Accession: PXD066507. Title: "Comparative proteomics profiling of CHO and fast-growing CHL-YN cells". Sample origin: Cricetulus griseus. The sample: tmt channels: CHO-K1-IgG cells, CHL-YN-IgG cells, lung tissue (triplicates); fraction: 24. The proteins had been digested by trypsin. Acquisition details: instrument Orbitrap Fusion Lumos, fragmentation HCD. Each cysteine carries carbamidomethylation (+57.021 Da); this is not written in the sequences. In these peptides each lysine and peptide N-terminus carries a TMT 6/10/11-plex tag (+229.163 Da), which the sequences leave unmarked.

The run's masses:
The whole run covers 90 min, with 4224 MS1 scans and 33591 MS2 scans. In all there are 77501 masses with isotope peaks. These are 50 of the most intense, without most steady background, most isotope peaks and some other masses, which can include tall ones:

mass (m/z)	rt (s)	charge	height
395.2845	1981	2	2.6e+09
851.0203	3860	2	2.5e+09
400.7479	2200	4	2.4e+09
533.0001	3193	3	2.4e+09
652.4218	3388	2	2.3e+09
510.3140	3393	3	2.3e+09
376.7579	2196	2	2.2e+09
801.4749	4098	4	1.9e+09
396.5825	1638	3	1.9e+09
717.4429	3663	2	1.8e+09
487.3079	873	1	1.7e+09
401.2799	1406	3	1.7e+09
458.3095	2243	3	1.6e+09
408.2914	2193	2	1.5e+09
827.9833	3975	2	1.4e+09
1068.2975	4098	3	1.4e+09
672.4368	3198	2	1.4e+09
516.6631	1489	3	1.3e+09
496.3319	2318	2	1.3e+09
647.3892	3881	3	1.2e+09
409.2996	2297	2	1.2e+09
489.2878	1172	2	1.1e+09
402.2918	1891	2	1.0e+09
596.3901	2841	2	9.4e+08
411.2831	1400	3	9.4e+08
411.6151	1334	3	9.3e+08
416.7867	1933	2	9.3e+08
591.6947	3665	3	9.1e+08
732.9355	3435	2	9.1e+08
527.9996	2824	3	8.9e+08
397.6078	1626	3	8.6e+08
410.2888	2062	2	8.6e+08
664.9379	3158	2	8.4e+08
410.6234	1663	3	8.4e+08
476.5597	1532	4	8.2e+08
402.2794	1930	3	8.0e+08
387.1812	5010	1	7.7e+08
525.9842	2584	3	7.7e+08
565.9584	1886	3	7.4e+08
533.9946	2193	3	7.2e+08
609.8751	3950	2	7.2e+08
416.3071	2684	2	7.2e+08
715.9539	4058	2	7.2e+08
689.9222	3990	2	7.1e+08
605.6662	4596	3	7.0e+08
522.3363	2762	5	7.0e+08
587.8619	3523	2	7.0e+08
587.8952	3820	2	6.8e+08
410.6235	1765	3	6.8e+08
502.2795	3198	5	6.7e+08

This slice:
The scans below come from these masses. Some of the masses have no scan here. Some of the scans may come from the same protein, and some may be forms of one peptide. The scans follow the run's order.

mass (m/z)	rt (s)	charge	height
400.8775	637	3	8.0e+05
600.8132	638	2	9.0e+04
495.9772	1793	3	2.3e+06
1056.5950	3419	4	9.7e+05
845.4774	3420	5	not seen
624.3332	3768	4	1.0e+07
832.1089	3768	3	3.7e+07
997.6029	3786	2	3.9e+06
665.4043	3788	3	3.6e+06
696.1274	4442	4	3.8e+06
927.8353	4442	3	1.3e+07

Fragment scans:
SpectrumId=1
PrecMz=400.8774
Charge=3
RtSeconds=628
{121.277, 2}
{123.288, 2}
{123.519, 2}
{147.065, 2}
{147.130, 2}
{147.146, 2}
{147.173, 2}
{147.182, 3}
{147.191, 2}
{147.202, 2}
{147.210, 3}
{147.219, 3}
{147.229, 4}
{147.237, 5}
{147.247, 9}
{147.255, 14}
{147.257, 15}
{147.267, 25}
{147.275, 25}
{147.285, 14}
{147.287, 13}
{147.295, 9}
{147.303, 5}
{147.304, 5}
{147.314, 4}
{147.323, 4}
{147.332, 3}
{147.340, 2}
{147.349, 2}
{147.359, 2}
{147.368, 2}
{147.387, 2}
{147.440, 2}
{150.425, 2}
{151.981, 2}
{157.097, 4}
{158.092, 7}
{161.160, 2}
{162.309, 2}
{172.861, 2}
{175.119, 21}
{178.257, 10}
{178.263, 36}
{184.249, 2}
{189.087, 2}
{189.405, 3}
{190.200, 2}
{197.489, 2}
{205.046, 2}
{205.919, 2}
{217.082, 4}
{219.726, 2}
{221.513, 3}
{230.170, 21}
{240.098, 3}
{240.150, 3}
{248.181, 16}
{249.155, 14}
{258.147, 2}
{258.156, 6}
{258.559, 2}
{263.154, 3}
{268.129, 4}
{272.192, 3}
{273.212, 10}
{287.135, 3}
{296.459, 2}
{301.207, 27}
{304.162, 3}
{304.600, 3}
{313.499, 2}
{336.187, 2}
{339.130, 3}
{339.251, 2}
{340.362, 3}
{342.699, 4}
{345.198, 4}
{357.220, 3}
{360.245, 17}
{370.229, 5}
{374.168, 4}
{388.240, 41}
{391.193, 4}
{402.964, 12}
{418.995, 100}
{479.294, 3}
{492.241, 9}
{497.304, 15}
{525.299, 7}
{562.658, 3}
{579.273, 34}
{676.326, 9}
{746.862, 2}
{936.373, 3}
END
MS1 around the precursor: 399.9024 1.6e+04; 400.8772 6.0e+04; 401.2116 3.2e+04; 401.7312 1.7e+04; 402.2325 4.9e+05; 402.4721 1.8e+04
Peak assignments: y1 175.119, y2 304.162, y3 391.193, y4 492.241, y5 579.273, y6 676.326, b1 301.207, b2 388.240, b3 525.299, b3²⁺ 263.154, y1-NH3 158.092, y2-NH3 287.135, y3-NH3 374.168, b2-H2O 370.229, a1 273.212, a2 360.245, a3 497.304, whole tag 230.170
Likeliest peptide: ASHPSTSER (0.99)

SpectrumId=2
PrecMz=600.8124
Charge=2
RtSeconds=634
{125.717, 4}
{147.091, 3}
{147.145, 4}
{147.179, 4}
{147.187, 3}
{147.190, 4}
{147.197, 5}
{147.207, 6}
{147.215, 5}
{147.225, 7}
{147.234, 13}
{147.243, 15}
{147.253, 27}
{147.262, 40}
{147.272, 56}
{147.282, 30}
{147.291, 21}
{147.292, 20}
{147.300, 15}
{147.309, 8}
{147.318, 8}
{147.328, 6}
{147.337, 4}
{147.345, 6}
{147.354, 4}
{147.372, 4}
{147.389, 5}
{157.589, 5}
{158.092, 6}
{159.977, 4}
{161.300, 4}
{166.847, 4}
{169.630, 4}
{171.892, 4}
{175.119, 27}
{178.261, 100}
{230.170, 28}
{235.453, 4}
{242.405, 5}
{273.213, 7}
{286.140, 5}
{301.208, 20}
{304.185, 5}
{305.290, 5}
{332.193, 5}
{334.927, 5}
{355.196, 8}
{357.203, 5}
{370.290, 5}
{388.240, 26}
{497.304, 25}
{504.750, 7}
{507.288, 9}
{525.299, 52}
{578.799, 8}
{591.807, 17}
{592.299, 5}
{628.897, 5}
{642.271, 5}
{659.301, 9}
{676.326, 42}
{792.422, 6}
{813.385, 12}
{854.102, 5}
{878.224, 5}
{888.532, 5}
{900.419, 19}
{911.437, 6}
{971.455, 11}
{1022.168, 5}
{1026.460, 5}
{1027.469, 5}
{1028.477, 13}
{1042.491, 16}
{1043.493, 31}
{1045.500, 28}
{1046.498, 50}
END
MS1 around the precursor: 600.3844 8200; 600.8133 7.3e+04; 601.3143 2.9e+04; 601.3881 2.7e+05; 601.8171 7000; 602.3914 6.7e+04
The same neutral mass as scan 1, at another charge and at about the same time. Shared peaks include scan 1's b1, b2, b3, y1 and y6.
Peak assignments: y1 175.119, y6 676.326, y7 813.385, y8 900.419, b1 301.208, b2 388.240, b3 525.299, b5²⁺ 355.196, y1-NH3 158.092, y6-NH3 659.301, b3-H2O 507.288, b6-H2O 792.422, b8-H2O²⁺ 504.750, a1 273.213, a3 497.304, p-H2O²⁺ 591.807, p-NH3²⁺ 592.299, int(PST) 286.140, whole tag 230.170
Likeliest peptide: ASHPSTSER (0.95)

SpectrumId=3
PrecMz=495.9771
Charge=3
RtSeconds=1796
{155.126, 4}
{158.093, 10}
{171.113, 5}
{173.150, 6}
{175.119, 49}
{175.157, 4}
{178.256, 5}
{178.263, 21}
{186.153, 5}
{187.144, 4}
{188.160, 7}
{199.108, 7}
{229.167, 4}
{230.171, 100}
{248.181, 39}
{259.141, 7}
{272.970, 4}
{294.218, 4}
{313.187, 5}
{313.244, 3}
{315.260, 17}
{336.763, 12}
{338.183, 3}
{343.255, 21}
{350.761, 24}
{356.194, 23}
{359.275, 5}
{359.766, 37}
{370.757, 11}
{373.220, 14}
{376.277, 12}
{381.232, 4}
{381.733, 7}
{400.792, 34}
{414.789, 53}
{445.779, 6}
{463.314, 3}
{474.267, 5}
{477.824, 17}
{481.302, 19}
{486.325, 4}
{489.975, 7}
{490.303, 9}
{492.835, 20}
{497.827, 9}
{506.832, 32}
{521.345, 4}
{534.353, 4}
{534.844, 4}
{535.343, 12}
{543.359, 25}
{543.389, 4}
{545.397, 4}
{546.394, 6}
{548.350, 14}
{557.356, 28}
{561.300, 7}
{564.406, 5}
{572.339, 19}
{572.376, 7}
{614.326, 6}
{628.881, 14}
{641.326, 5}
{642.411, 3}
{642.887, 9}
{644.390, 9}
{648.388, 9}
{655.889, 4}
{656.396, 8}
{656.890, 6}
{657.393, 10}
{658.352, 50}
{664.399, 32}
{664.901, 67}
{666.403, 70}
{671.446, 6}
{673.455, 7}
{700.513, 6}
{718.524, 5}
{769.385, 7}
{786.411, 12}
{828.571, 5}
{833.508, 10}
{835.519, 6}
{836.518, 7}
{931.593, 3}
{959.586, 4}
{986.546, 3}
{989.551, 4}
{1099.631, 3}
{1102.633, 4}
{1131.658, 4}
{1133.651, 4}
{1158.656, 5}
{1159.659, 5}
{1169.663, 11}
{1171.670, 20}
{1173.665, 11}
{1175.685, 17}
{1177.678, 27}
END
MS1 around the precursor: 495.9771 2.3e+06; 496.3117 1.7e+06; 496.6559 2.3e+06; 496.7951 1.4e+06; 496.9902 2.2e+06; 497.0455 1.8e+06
Peak assignments: y1 175.119, y3 373.220, y4 474.267, y5 561.300, y6 658.352, y7 786.411, y8²⁺ 572.339, b1 343.255, b2 700.513, b2²⁺ 350.761, b3 828.571, b3²⁺ 414.789, b4²⁺ 463.314, b5²⁺ 506.832, b6²⁺ 557.356, y1-NH3 158.093, y2-NH3 259.141, y3-NH3 356.194, y6-NH3 641.326, y7-NH3 769.385, b5-H2O²⁺ 497.827, b6-H2O²⁺ 548.350, a1 315.260, p-H2O³⁺ 489.975, p-NH3³⁺ 490.303, whole tag 230.171
Likeliest peptide: LKQPSTPTR (0.99)

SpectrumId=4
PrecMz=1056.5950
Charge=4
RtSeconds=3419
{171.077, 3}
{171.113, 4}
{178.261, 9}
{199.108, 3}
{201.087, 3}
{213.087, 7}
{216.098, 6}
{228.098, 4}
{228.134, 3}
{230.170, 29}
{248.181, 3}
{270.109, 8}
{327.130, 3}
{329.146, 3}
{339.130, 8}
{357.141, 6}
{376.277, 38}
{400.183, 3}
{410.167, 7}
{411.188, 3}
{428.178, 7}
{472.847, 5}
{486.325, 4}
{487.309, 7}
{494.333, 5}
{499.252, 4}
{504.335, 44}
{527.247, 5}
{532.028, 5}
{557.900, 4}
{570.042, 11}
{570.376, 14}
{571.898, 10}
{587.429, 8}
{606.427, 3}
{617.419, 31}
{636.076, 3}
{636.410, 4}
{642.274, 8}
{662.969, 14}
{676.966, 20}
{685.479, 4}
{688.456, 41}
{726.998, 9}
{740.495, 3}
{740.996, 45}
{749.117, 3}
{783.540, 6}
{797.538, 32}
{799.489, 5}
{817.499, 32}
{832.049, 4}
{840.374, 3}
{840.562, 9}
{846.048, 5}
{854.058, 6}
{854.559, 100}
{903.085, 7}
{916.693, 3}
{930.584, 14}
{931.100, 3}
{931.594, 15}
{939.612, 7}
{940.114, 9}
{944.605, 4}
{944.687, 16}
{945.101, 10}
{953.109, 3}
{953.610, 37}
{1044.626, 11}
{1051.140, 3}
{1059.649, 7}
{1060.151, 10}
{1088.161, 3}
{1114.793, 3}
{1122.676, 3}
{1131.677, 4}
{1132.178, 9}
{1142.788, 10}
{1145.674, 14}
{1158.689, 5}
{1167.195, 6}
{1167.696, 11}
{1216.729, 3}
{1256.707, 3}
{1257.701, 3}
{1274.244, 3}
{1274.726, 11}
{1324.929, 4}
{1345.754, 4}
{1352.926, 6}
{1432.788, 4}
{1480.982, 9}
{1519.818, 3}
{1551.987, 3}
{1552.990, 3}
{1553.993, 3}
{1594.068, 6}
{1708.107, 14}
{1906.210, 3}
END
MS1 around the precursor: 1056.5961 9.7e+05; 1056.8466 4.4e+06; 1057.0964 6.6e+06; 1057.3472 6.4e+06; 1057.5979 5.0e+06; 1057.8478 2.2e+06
Peak assignments: y1 376.277, y2 504.335, y3 617.419, y4 688.456, y5 817.499, y6 930.584, y7 1044.626, y8 1145.674, y9 1274.726, y10 1345.754, y11 1432.788, y12 1519.818, b1 587.429, b2 944.687, b2²⁺ 472.847, b4 1142.788, b4²⁺ 571.898, b6 1352.926, b6²⁺ 676.966, b7 1480.982, b7²⁺ 740.996, b7³⁺ 494.333, b8 1594.068, b8²⁺ 797.538, b8³⁺ 532.028, b9 1708.107, b9²⁺ 854.559, b9³⁺ 570.042, b10²⁺ 903.085, b11 1906.210, b11²⁺ 953.610, b11³⁺ 636.076, b13²⁺ 1059.649, b14²⁺ 1088.161, b15²⁺ 1131.677, b16²⁺ 1167.195, b17²⁺ 1216.729, y2-H2O 486.325, y2-NH3 487.309, y5-H2O 799.489, y9-H2O 1256.707, y9-NH3 1257.701, b9-NH3²⁺ 846.048, b11-H2O²⁺ 944.605, b11-NH3²⁺ 945.101, b13-NH3²⁺ 1051.140, b15-H2O²⁺ 1122.676, b16-NH3²⁺ 1158.689, a2 916.693, a4 1114.793, a6 1324.929, int(AV) 171.113, int(PT) 199.108, int(AE) 201.087, int(PD) 213.087, int(TN) 216.098, int(LN) 228.134, int(PDG) 270.109, int(PDGS) 357.141, int(PTPD) 411.188, int(PDGSA) 428.178, int(PDGSAV) 527.247, whole tag 230.170, b9³⁺ 13C 570.376, b11³⁺ 13C 636.410, y6 13C 931.594, b13²⁺ 13C 1060.151, b15²⁺ 13C 1132.178, b16²⁺ 13C 1167.696
Likeliest peptide: KKPTPIQLNPTPDGSAVNGTSSAETNLEALQK (0.99)

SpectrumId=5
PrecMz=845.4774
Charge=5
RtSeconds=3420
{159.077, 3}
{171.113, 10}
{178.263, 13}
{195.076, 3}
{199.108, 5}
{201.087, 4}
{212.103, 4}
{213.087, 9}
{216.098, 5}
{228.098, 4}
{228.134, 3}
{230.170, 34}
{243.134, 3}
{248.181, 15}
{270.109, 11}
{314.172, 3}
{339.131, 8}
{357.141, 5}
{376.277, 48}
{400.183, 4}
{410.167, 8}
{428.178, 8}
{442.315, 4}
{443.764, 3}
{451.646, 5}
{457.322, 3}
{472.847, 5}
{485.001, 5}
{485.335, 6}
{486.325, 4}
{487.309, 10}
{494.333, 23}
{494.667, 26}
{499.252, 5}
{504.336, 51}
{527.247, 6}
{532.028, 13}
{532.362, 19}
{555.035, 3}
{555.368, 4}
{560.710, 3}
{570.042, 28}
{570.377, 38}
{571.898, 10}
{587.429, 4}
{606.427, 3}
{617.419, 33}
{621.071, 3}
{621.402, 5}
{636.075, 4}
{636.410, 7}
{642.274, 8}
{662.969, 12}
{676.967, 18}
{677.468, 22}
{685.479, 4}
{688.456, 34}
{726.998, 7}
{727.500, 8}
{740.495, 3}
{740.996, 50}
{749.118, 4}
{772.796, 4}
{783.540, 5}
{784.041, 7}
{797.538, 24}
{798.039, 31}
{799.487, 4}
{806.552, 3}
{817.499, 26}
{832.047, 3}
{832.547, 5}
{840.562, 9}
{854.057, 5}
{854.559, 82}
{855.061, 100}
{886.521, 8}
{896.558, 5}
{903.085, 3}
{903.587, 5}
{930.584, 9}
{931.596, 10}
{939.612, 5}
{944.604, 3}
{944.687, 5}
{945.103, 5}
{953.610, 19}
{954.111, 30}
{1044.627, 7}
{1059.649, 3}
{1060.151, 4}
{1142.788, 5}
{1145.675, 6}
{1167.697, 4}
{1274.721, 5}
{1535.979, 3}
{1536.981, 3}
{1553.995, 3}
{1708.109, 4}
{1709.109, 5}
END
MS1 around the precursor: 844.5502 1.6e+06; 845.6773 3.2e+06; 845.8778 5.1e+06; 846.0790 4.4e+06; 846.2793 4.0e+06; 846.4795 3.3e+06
The same neutral mass as scan 4, at another charge and at about the same time. The peaks in common include scan 4's y2, y3, y4, y5, y6, y7, y8 and y9.
Peak assignments: y1 376.277, y2 504.336, y3 617.419, y4 688.456, y5 817.499, y6 930.584, y7 1044.627, y8 1145.675, y9 1274.721, b1 587.429, b2 944.687, b2²⁺ 472.847, b4 1142.788, b4²⁺ 571.898, b6²⁺ 676.967, b6³⁺ 451.646, b7²⁺ 740.996, b7³⁺ 494.333, b8²⁺ 797.538, b8³⁺ 532.028, b9 1708.109, b9²⁺ 854.559, b9³⁺ 570.042, b10²⁺ 903.085, b11²⁺ 953.610, b11³⁺ 636.075, b13²⁺ 1059.649, y2-H2O 486.325, y2-NH3 487.309, y5-H2O 799.487, b11-H2O²⁺ 944.604, b11-NH3²⁺ 945.103, int(SA) 159.077, int(AV) 171.113, int(PT) 199.108, int(AE) 201.087, int(NP) 212.103, int(PD) 213.087, int(TN) 216.098, int(LN) 228.134, int(LE) 243.134, int(PDG) 270.109, int(LEA) 314.172, int(PDGS) 357.141, int(PDGSA) 428.178, int(PDGSAV) 527.247, whole tag 230.170, b7³⁺ 13C 494.667, b8³⁺ 13C 532.362, b9³⁺ 13C 570.377, b11³⁺ 13C 636.410, b6²⁺ 13C 677.468, b8²⁺ 13C 798.039, b9²⁺ 13C 855.061, b10²⁺ 13C 903.587, y6 13C 931.596, b11²⁺ 13C 954.111, b13²⁺ 13C 1060.151, b9 13C 1709.109
Likeliest peptide: KKPTPIQLNPTPDGSAVNGTSSAETNLEALQK (0.99)

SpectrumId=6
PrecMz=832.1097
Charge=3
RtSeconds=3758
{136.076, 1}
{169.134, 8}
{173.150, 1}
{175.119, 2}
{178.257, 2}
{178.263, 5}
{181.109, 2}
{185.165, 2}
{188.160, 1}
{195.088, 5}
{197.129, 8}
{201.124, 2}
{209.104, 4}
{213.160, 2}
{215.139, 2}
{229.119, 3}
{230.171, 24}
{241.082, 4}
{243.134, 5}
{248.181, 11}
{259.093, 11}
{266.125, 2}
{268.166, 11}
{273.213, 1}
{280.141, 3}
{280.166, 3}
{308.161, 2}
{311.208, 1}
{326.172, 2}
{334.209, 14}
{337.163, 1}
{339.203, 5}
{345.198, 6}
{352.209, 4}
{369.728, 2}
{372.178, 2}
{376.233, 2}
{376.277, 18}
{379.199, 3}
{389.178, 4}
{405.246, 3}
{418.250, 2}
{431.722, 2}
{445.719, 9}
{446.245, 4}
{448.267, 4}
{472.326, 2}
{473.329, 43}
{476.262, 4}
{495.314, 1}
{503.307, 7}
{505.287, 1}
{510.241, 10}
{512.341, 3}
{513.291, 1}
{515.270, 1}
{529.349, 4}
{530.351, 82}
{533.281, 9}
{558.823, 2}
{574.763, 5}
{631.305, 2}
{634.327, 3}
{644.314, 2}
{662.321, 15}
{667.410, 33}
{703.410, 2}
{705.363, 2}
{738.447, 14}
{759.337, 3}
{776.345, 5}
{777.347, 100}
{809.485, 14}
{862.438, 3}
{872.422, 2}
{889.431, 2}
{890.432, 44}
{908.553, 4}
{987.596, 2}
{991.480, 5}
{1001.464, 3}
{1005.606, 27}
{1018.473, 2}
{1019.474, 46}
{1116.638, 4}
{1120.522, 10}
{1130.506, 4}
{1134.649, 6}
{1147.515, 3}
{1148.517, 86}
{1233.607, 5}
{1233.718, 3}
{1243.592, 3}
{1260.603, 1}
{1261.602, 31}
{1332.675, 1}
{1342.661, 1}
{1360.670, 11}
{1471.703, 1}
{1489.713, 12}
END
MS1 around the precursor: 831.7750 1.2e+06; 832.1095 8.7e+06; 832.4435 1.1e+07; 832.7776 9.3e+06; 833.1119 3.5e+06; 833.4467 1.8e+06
Peak assignments: y1 376.277, y2 473.329, y3 530.351, y4 667.410, y4²⁺ 334.209, y5 738.447, y5²⁺ 369.728, y6 809.485, y6²⁺ 405.246, y7 908.553, y8 1005.606, y8²⁺ 503.307, y9 1134.649, y10 1233.718, b1 345.198, b2 446.245, b3 533.281, b4 662.321, b5 777.347, b6 890.432, b7 1019.474, b8 1148.517, b9 1261.602, b10 1360.670, b11 1489.713, y3-H2O 512.341, y9-H2O 1116.638, y9-H2O²⁺ 558.823, b3-H2O 515.270, b4-H2O 644.314, b5-H2O 759.337, b6-H2O 872.422, b7-H2O 1001.464, b8-H2O 1130.506, b9-H2O 1243.592, b10-H2O 1342.661, b11-H2O 1471.703, a2 418.250, a3 505.287, a4 634.327, a6 862.438, a7 991.480, a8 1120.522, a9 1233.607, a10 1332.675, int(PV-CO) 169.134, int(AH-CO) 181.109, int(LV-CO) 185.165, int(HG) 195.088, int(PV) 197.129, int(DI-CO) 201.124, int(AH) 209.104, int(LV) 213.160, int(IE-CO) 215.139, int(DI) 229.119, int(EE-H2O) 241.082, int(IE) 243.134, int(EE) 259.093, int(AHG) 266.125, int(PVA) 268.166, int(AAH) 280.141, int(VEP-H2O) 308.161, int(VEP) 326.172, int(AAHG) 337.163, int(PVAA) 339.203, int(IEE) 372.178, int(PVAAH) 476.262, whole tag 230.171
Likeliest peptide: DTSEDIEELVEPVAAHGPK (0.99)

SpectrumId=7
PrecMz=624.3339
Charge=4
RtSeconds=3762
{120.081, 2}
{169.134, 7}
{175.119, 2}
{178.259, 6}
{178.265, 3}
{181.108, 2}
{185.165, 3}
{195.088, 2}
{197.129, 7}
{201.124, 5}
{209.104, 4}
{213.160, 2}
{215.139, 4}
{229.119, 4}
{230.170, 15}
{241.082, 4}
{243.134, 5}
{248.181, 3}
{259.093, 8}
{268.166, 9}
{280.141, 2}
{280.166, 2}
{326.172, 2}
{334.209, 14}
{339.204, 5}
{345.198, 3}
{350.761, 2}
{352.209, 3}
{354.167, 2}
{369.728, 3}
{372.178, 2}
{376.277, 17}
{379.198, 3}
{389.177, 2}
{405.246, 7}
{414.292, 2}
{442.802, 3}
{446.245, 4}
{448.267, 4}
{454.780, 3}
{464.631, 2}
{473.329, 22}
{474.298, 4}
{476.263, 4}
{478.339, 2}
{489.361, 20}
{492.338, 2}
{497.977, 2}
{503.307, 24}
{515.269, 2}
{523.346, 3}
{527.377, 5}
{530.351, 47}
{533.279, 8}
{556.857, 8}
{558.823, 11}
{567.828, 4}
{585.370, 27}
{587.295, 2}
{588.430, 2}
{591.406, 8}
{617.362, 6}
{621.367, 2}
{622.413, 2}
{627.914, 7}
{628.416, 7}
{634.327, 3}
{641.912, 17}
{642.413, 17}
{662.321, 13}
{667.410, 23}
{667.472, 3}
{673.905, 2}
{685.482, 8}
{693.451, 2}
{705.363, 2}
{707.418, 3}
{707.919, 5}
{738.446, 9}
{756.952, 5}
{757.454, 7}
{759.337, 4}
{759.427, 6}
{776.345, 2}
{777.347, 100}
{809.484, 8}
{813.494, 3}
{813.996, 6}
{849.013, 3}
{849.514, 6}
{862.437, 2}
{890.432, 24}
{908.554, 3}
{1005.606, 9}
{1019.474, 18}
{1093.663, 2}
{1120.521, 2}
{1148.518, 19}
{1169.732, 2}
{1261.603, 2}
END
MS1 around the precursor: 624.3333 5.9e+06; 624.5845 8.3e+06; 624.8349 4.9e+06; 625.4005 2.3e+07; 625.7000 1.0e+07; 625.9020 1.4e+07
Same neutral mass as scan 6, in a different charge state and at about the same time. Recurring here: scan 6's y4²⁺, y5, y5²⁺, y6, y6²⁺, y7, y8 and y8²⁺.
Peak assignments: y1 376.277, y2 473.329, y3 530.351, y4 667.410, y4²⁺ 334.209, y5 738.446, y5²⁺ 369.728, y6 809.484, y6²⁺ 405.246, y7 908.554, y7²⁺ 454.780, y8 1005.606, y8²⁺ 503.307, y9²⁺ 567.828, y10²⁺ 617.362, y11²⁺ 673.905, b1 345.198, b2 446.245, b3 533.279, b4 662.321, b5 777.347, b6 890.432, b7 1019.474, b8 1148.518, b9 1261.603, y9-H2O²⁺ 558.823, b3-H2O 515.269, b5-H2O 759.337, a4 634.327, a6 862.437, a8 1120.521, int(PV-CO) 169.134, int(AH-CO) 181.108, int(LV-CO) 185.165, int(HG) 195.088, int(PV) 197.129, int(DI-CO) 201.124, int(AH) 209.104, int(LV) 213.160, int(IE-CO) 215.139, int(DI) 229.119, int(EE-H2O) 241.082, int(IE) 243.134, int(EE) 259.093, int(PVA) 268.166, int(AAH) 280.141, int(VEP) 326.172, int(PVAA) 339.204, int(IEE-H2O) 354.167, int(IEE) 372.178, int(PVAAH) 476.263, whole tag 230.170
Likeliest peptide: DTSEDIEELVEPVAAHGPK (0.99)

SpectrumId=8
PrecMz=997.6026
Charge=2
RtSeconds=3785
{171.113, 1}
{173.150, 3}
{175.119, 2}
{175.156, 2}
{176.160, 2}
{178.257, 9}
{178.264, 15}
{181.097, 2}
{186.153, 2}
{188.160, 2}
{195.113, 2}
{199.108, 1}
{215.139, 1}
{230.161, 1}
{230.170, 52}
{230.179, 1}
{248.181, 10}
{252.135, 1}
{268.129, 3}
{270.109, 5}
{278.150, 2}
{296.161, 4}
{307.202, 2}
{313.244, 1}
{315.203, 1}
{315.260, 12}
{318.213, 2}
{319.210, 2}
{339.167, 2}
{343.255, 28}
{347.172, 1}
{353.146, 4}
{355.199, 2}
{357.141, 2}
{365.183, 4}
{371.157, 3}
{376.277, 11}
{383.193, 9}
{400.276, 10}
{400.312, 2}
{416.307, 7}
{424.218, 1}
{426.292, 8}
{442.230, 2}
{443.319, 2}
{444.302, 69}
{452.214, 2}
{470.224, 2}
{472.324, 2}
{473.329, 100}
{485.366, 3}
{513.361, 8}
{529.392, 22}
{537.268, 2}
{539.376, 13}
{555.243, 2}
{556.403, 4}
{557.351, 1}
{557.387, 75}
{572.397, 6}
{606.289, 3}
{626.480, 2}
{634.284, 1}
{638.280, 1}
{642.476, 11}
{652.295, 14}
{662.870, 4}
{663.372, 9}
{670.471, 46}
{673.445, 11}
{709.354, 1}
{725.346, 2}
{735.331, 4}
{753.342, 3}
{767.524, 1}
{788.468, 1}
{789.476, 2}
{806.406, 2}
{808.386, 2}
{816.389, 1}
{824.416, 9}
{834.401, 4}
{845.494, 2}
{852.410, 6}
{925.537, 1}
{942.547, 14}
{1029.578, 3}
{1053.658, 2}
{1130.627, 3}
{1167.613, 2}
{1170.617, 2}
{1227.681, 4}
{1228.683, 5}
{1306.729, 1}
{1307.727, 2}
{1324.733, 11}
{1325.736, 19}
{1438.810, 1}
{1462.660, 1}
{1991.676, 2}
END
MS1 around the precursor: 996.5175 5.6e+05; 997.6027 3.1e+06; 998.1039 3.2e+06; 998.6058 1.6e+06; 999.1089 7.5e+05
Peak assignments: y1 376.277, y2 473.329, y3 572.397, y4 673.445, y5 788.468, y6 845.494, y7 942.547, y8 1029.578, y9 1130.627, y10 1227.681, y11 1324.733, y11²⁺ 662.870, b1 343.255, b2 444.302, b3 557.387, b4 670.471, b5 767.524, y11-H2O 1306.729, b2-H2O 426.292, b3-H2O 539.376, a1 315.260, a2 416.307, a3 529.392, a4 642.476, int(PT-CO) 171.113, int(PT-H2O) 181.097, int(PP) 195.113, int(PT) 199.108, int(TL) 215.139, int(PGD) 270.109, int(PPT-H2O) 278.150, int(PPT) 296.161, int(SPGD) 357.141, int(PGDT) 371.157, int(PPTS) 383.193, int(PGDTV) 470.224, int(PPTSPG) 537.268, int(PTSPGD) 555.243, whole tag 230.170, y10 13C 1228.683
Likeliest peptide: LTLLPPTSPGDTVPK (0.99)

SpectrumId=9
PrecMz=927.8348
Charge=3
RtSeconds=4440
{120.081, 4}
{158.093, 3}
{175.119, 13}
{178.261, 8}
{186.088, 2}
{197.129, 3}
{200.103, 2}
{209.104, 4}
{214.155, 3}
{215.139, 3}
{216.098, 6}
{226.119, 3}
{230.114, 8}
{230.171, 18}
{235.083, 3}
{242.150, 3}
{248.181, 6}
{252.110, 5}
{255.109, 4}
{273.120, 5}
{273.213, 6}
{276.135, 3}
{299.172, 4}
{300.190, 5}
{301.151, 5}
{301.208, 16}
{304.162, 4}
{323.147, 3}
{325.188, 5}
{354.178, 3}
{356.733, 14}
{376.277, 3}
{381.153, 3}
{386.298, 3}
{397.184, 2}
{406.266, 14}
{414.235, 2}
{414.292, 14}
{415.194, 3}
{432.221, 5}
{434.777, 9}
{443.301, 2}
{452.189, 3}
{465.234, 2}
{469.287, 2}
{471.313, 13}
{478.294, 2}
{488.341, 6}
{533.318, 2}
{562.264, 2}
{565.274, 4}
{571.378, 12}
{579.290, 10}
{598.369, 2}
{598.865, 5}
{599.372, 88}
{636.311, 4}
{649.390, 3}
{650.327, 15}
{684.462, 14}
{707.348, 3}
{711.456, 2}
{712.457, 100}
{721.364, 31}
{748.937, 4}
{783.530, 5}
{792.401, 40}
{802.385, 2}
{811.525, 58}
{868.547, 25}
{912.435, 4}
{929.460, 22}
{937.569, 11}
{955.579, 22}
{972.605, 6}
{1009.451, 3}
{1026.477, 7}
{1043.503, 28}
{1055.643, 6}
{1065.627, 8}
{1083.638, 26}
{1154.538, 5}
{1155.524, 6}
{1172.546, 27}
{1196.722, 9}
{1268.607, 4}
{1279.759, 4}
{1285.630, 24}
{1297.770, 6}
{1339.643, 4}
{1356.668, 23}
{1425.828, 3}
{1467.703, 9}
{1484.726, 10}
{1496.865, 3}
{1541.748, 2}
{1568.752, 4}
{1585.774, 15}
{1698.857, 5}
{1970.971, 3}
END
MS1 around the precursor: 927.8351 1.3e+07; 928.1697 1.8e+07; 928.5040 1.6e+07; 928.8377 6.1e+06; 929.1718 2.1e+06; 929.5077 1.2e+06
Peak assignments: y1 175.119, y2 304.162, y3 432.221, y4 579.290, y5 650.327, y6 721.364, y7 792.401, y8 929.460, y8²⁺ 465.234, y9 1043.503, y10 1172.546, y11 1285.630, y12 1356.668, y13 1484.726, y14 1585.774, y15 1698.857, y18 1970.971, b1 301.208, b2 414.292, b3 471.313, b4 599.372, b5 712.457, b6 811.525, b7 868.547, b8 955.579, b9 1083.638, b10 1196.722, b11 1297.770, b12 1425.828, b13 1496.865, y1-NH3 158.093, y3-NH3 415.194, y4-NH3 562.264, y8-NH3 912.435, y9-NH3 1026.477, y10-H2O 1154.538, y10-NH3 1155.524, y11-NH3 1268.607, y12-NH3 1339.643, y13-NH3 1467.703, y14-NH3 1568.752, b8-H2O 937.569, b9-H2O 1065.627, b11-H2O 1279.759, a1 273.213, a2 386.298, a4 571.378, a5 684.462, a6 783.530, a9 1055.643, int(GQ) 186.088, int(LT-H2O) 197.129, int(QA) 200.103, int(HA) 209.104, int(QL-CO) 214.155, int(LT) 215.139, int(SQ) 216.098, int(TQ) 230.114, int(QL) 242.150, int(NH) 252.110, int(GSQ-H2O) 255.109, int(GSQ) 273.120, int(FQ) 276.135, int(LGQ) 299.172, int(TQA) 301.151, int(NHA) 323.147, int(ENH) 381.153, int(LTQA) 414.235, int(ENHA) 452.189, imm(F) 120.081, whole tag 230.171
Likeliest peptide: ALGQLVGSQLTQALENHAAAFQER (0.99)

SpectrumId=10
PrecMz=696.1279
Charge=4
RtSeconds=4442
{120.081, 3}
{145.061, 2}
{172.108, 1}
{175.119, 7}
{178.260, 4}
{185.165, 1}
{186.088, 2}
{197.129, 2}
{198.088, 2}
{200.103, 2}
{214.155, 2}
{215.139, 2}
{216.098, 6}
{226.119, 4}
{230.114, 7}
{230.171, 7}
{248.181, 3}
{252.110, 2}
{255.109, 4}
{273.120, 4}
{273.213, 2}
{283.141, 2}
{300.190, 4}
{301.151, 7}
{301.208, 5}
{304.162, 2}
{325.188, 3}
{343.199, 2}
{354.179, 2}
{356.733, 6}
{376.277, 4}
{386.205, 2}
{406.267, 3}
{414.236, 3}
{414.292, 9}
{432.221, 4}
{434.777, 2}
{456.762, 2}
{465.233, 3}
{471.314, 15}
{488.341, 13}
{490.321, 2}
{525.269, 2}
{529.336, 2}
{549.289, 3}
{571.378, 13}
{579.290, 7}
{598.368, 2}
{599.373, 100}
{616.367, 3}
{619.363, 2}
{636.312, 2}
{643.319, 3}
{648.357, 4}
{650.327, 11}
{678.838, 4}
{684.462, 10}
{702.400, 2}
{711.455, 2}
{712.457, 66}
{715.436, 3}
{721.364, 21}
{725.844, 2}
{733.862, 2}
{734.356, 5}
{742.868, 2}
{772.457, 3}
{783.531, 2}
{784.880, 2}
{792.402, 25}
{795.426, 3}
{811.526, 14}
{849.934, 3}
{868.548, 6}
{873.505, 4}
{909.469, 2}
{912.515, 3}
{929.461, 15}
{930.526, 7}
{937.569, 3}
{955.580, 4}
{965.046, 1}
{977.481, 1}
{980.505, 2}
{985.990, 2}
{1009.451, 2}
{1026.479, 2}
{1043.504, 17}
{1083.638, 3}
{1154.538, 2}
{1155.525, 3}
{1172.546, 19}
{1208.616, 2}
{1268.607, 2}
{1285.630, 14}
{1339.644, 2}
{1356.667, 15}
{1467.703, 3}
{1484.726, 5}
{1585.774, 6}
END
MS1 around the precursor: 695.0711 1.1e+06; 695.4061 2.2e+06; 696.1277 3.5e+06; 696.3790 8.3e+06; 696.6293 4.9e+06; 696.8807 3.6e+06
Same neutral mass as scan 9, in a different charge state and at about the same time. Recurring here: that scan's y8, y8²⁺, y9, y10, y11, y12, y13 and y14.
Peak assignments: y1 175.119, y2 304.162, y3 432.221, y4 579.290, y5 650.327, y6 721.364, y7 792.402, y8 929.461, y8²⁺ 465.233, y9 1043.504, y10 1172.546, y11 1285.630, y11²⁺ 643.319, y12 1356.667, y12²⁺ 678.838, y13 1484.726, y13²⁺ 742.868, y14 1585.774, y15²⁺ 849.934, y18²⁺ 985.990, b1 301.208, b2 414.292, b3 471.314, b4 599.373, b5 712.457, b6 811.526, b7 868.548, b8 955.580, b9 1083.638, y9-NH3 1026.479, y10-H2O 1154.538, y10-NH3 1155.525, y11-NH3 1268.607, y12-NH3 1339.644, y13-NH3 1467.703, y13-H2O²⁺ 733.862, y13-NH3²⁺ 734.356, y14-NH3²⁺ 784.880, y18-NH3²⁺ 977.481, b8-H2O 937.569, a1 273.213, a4 571.378, a5 684.462, a6 783.531, int(GS) 145.061, int(QA-CO) 172.108, int(GQ) 186.088, int(LT-H2O) 197.129, int(SQ-H2O) 198.088, int(QA) 200.103, int(LT) 215.139, int(SQ) 216.098, int(TQ) 230.114, int(NH) 252.110, int(GSQ-H2O) 255.109, int(GSQ) 273.120, int(TQA-H2O) 283.141, int(TQA) 301.151, int(QLT-H2O) 325.188, int(QLT) 343.199, int(GSQL) 386.205, int(LTQA) 414.236, imm(F) 120.081, whole tag 230.171
Likeliest peptide: ALGQLVGSQLTQALENHAAAFQER (0.99)

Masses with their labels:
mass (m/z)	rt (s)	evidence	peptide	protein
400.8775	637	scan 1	ASHPSTSER	Mogs
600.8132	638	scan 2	ASHPSTSER	Mogs
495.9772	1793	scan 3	LKQPSTPTR	a variant or close relative of MAP2K1
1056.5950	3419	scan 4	KKPTPIQLNPTPDGSAVNGTSSAETNLEALQK	MAP2K1
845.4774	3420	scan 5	KKPTPIQLNPTPDGSAVNGTSSAETNLEALQK	MAP2K1
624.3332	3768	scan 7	DTSEDIEELVEPVAAHGPK	26S proteasome non-ATPase regulatory subunit 1 (A0A8C2MWM2)
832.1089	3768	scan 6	DTSEDIEELVEPVAAHGPK	26S proteasome non-ATPase regulatory subunit 1 (A0A8C2MWM2)
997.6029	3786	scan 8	LTLLPPTSPGDTVPK	Mogs
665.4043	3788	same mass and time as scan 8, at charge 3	LTLLPPTSPGDTVPK	Mogs
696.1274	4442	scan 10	ALGQLVGSQLTQALENHAAAFQER	Mogs
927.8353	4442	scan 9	ALGQLVGSQLTQALENHAAAFQER	Mogs

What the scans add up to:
- Scans 1, 2, 8, 9 and 10: 3 peptides of Mannosyl-oligosaccharide glucosidase (Mogs, A0A9J7K0I4). These scans cover residues 241-255, 345-368 and 585-593 of its 834 residues.
- Scans 3, 4 and 5: 2 peptides of Dual specificity mitogen-activated protein kinase kinase 1 (MAP2K1, Q63980) or of its close relatives.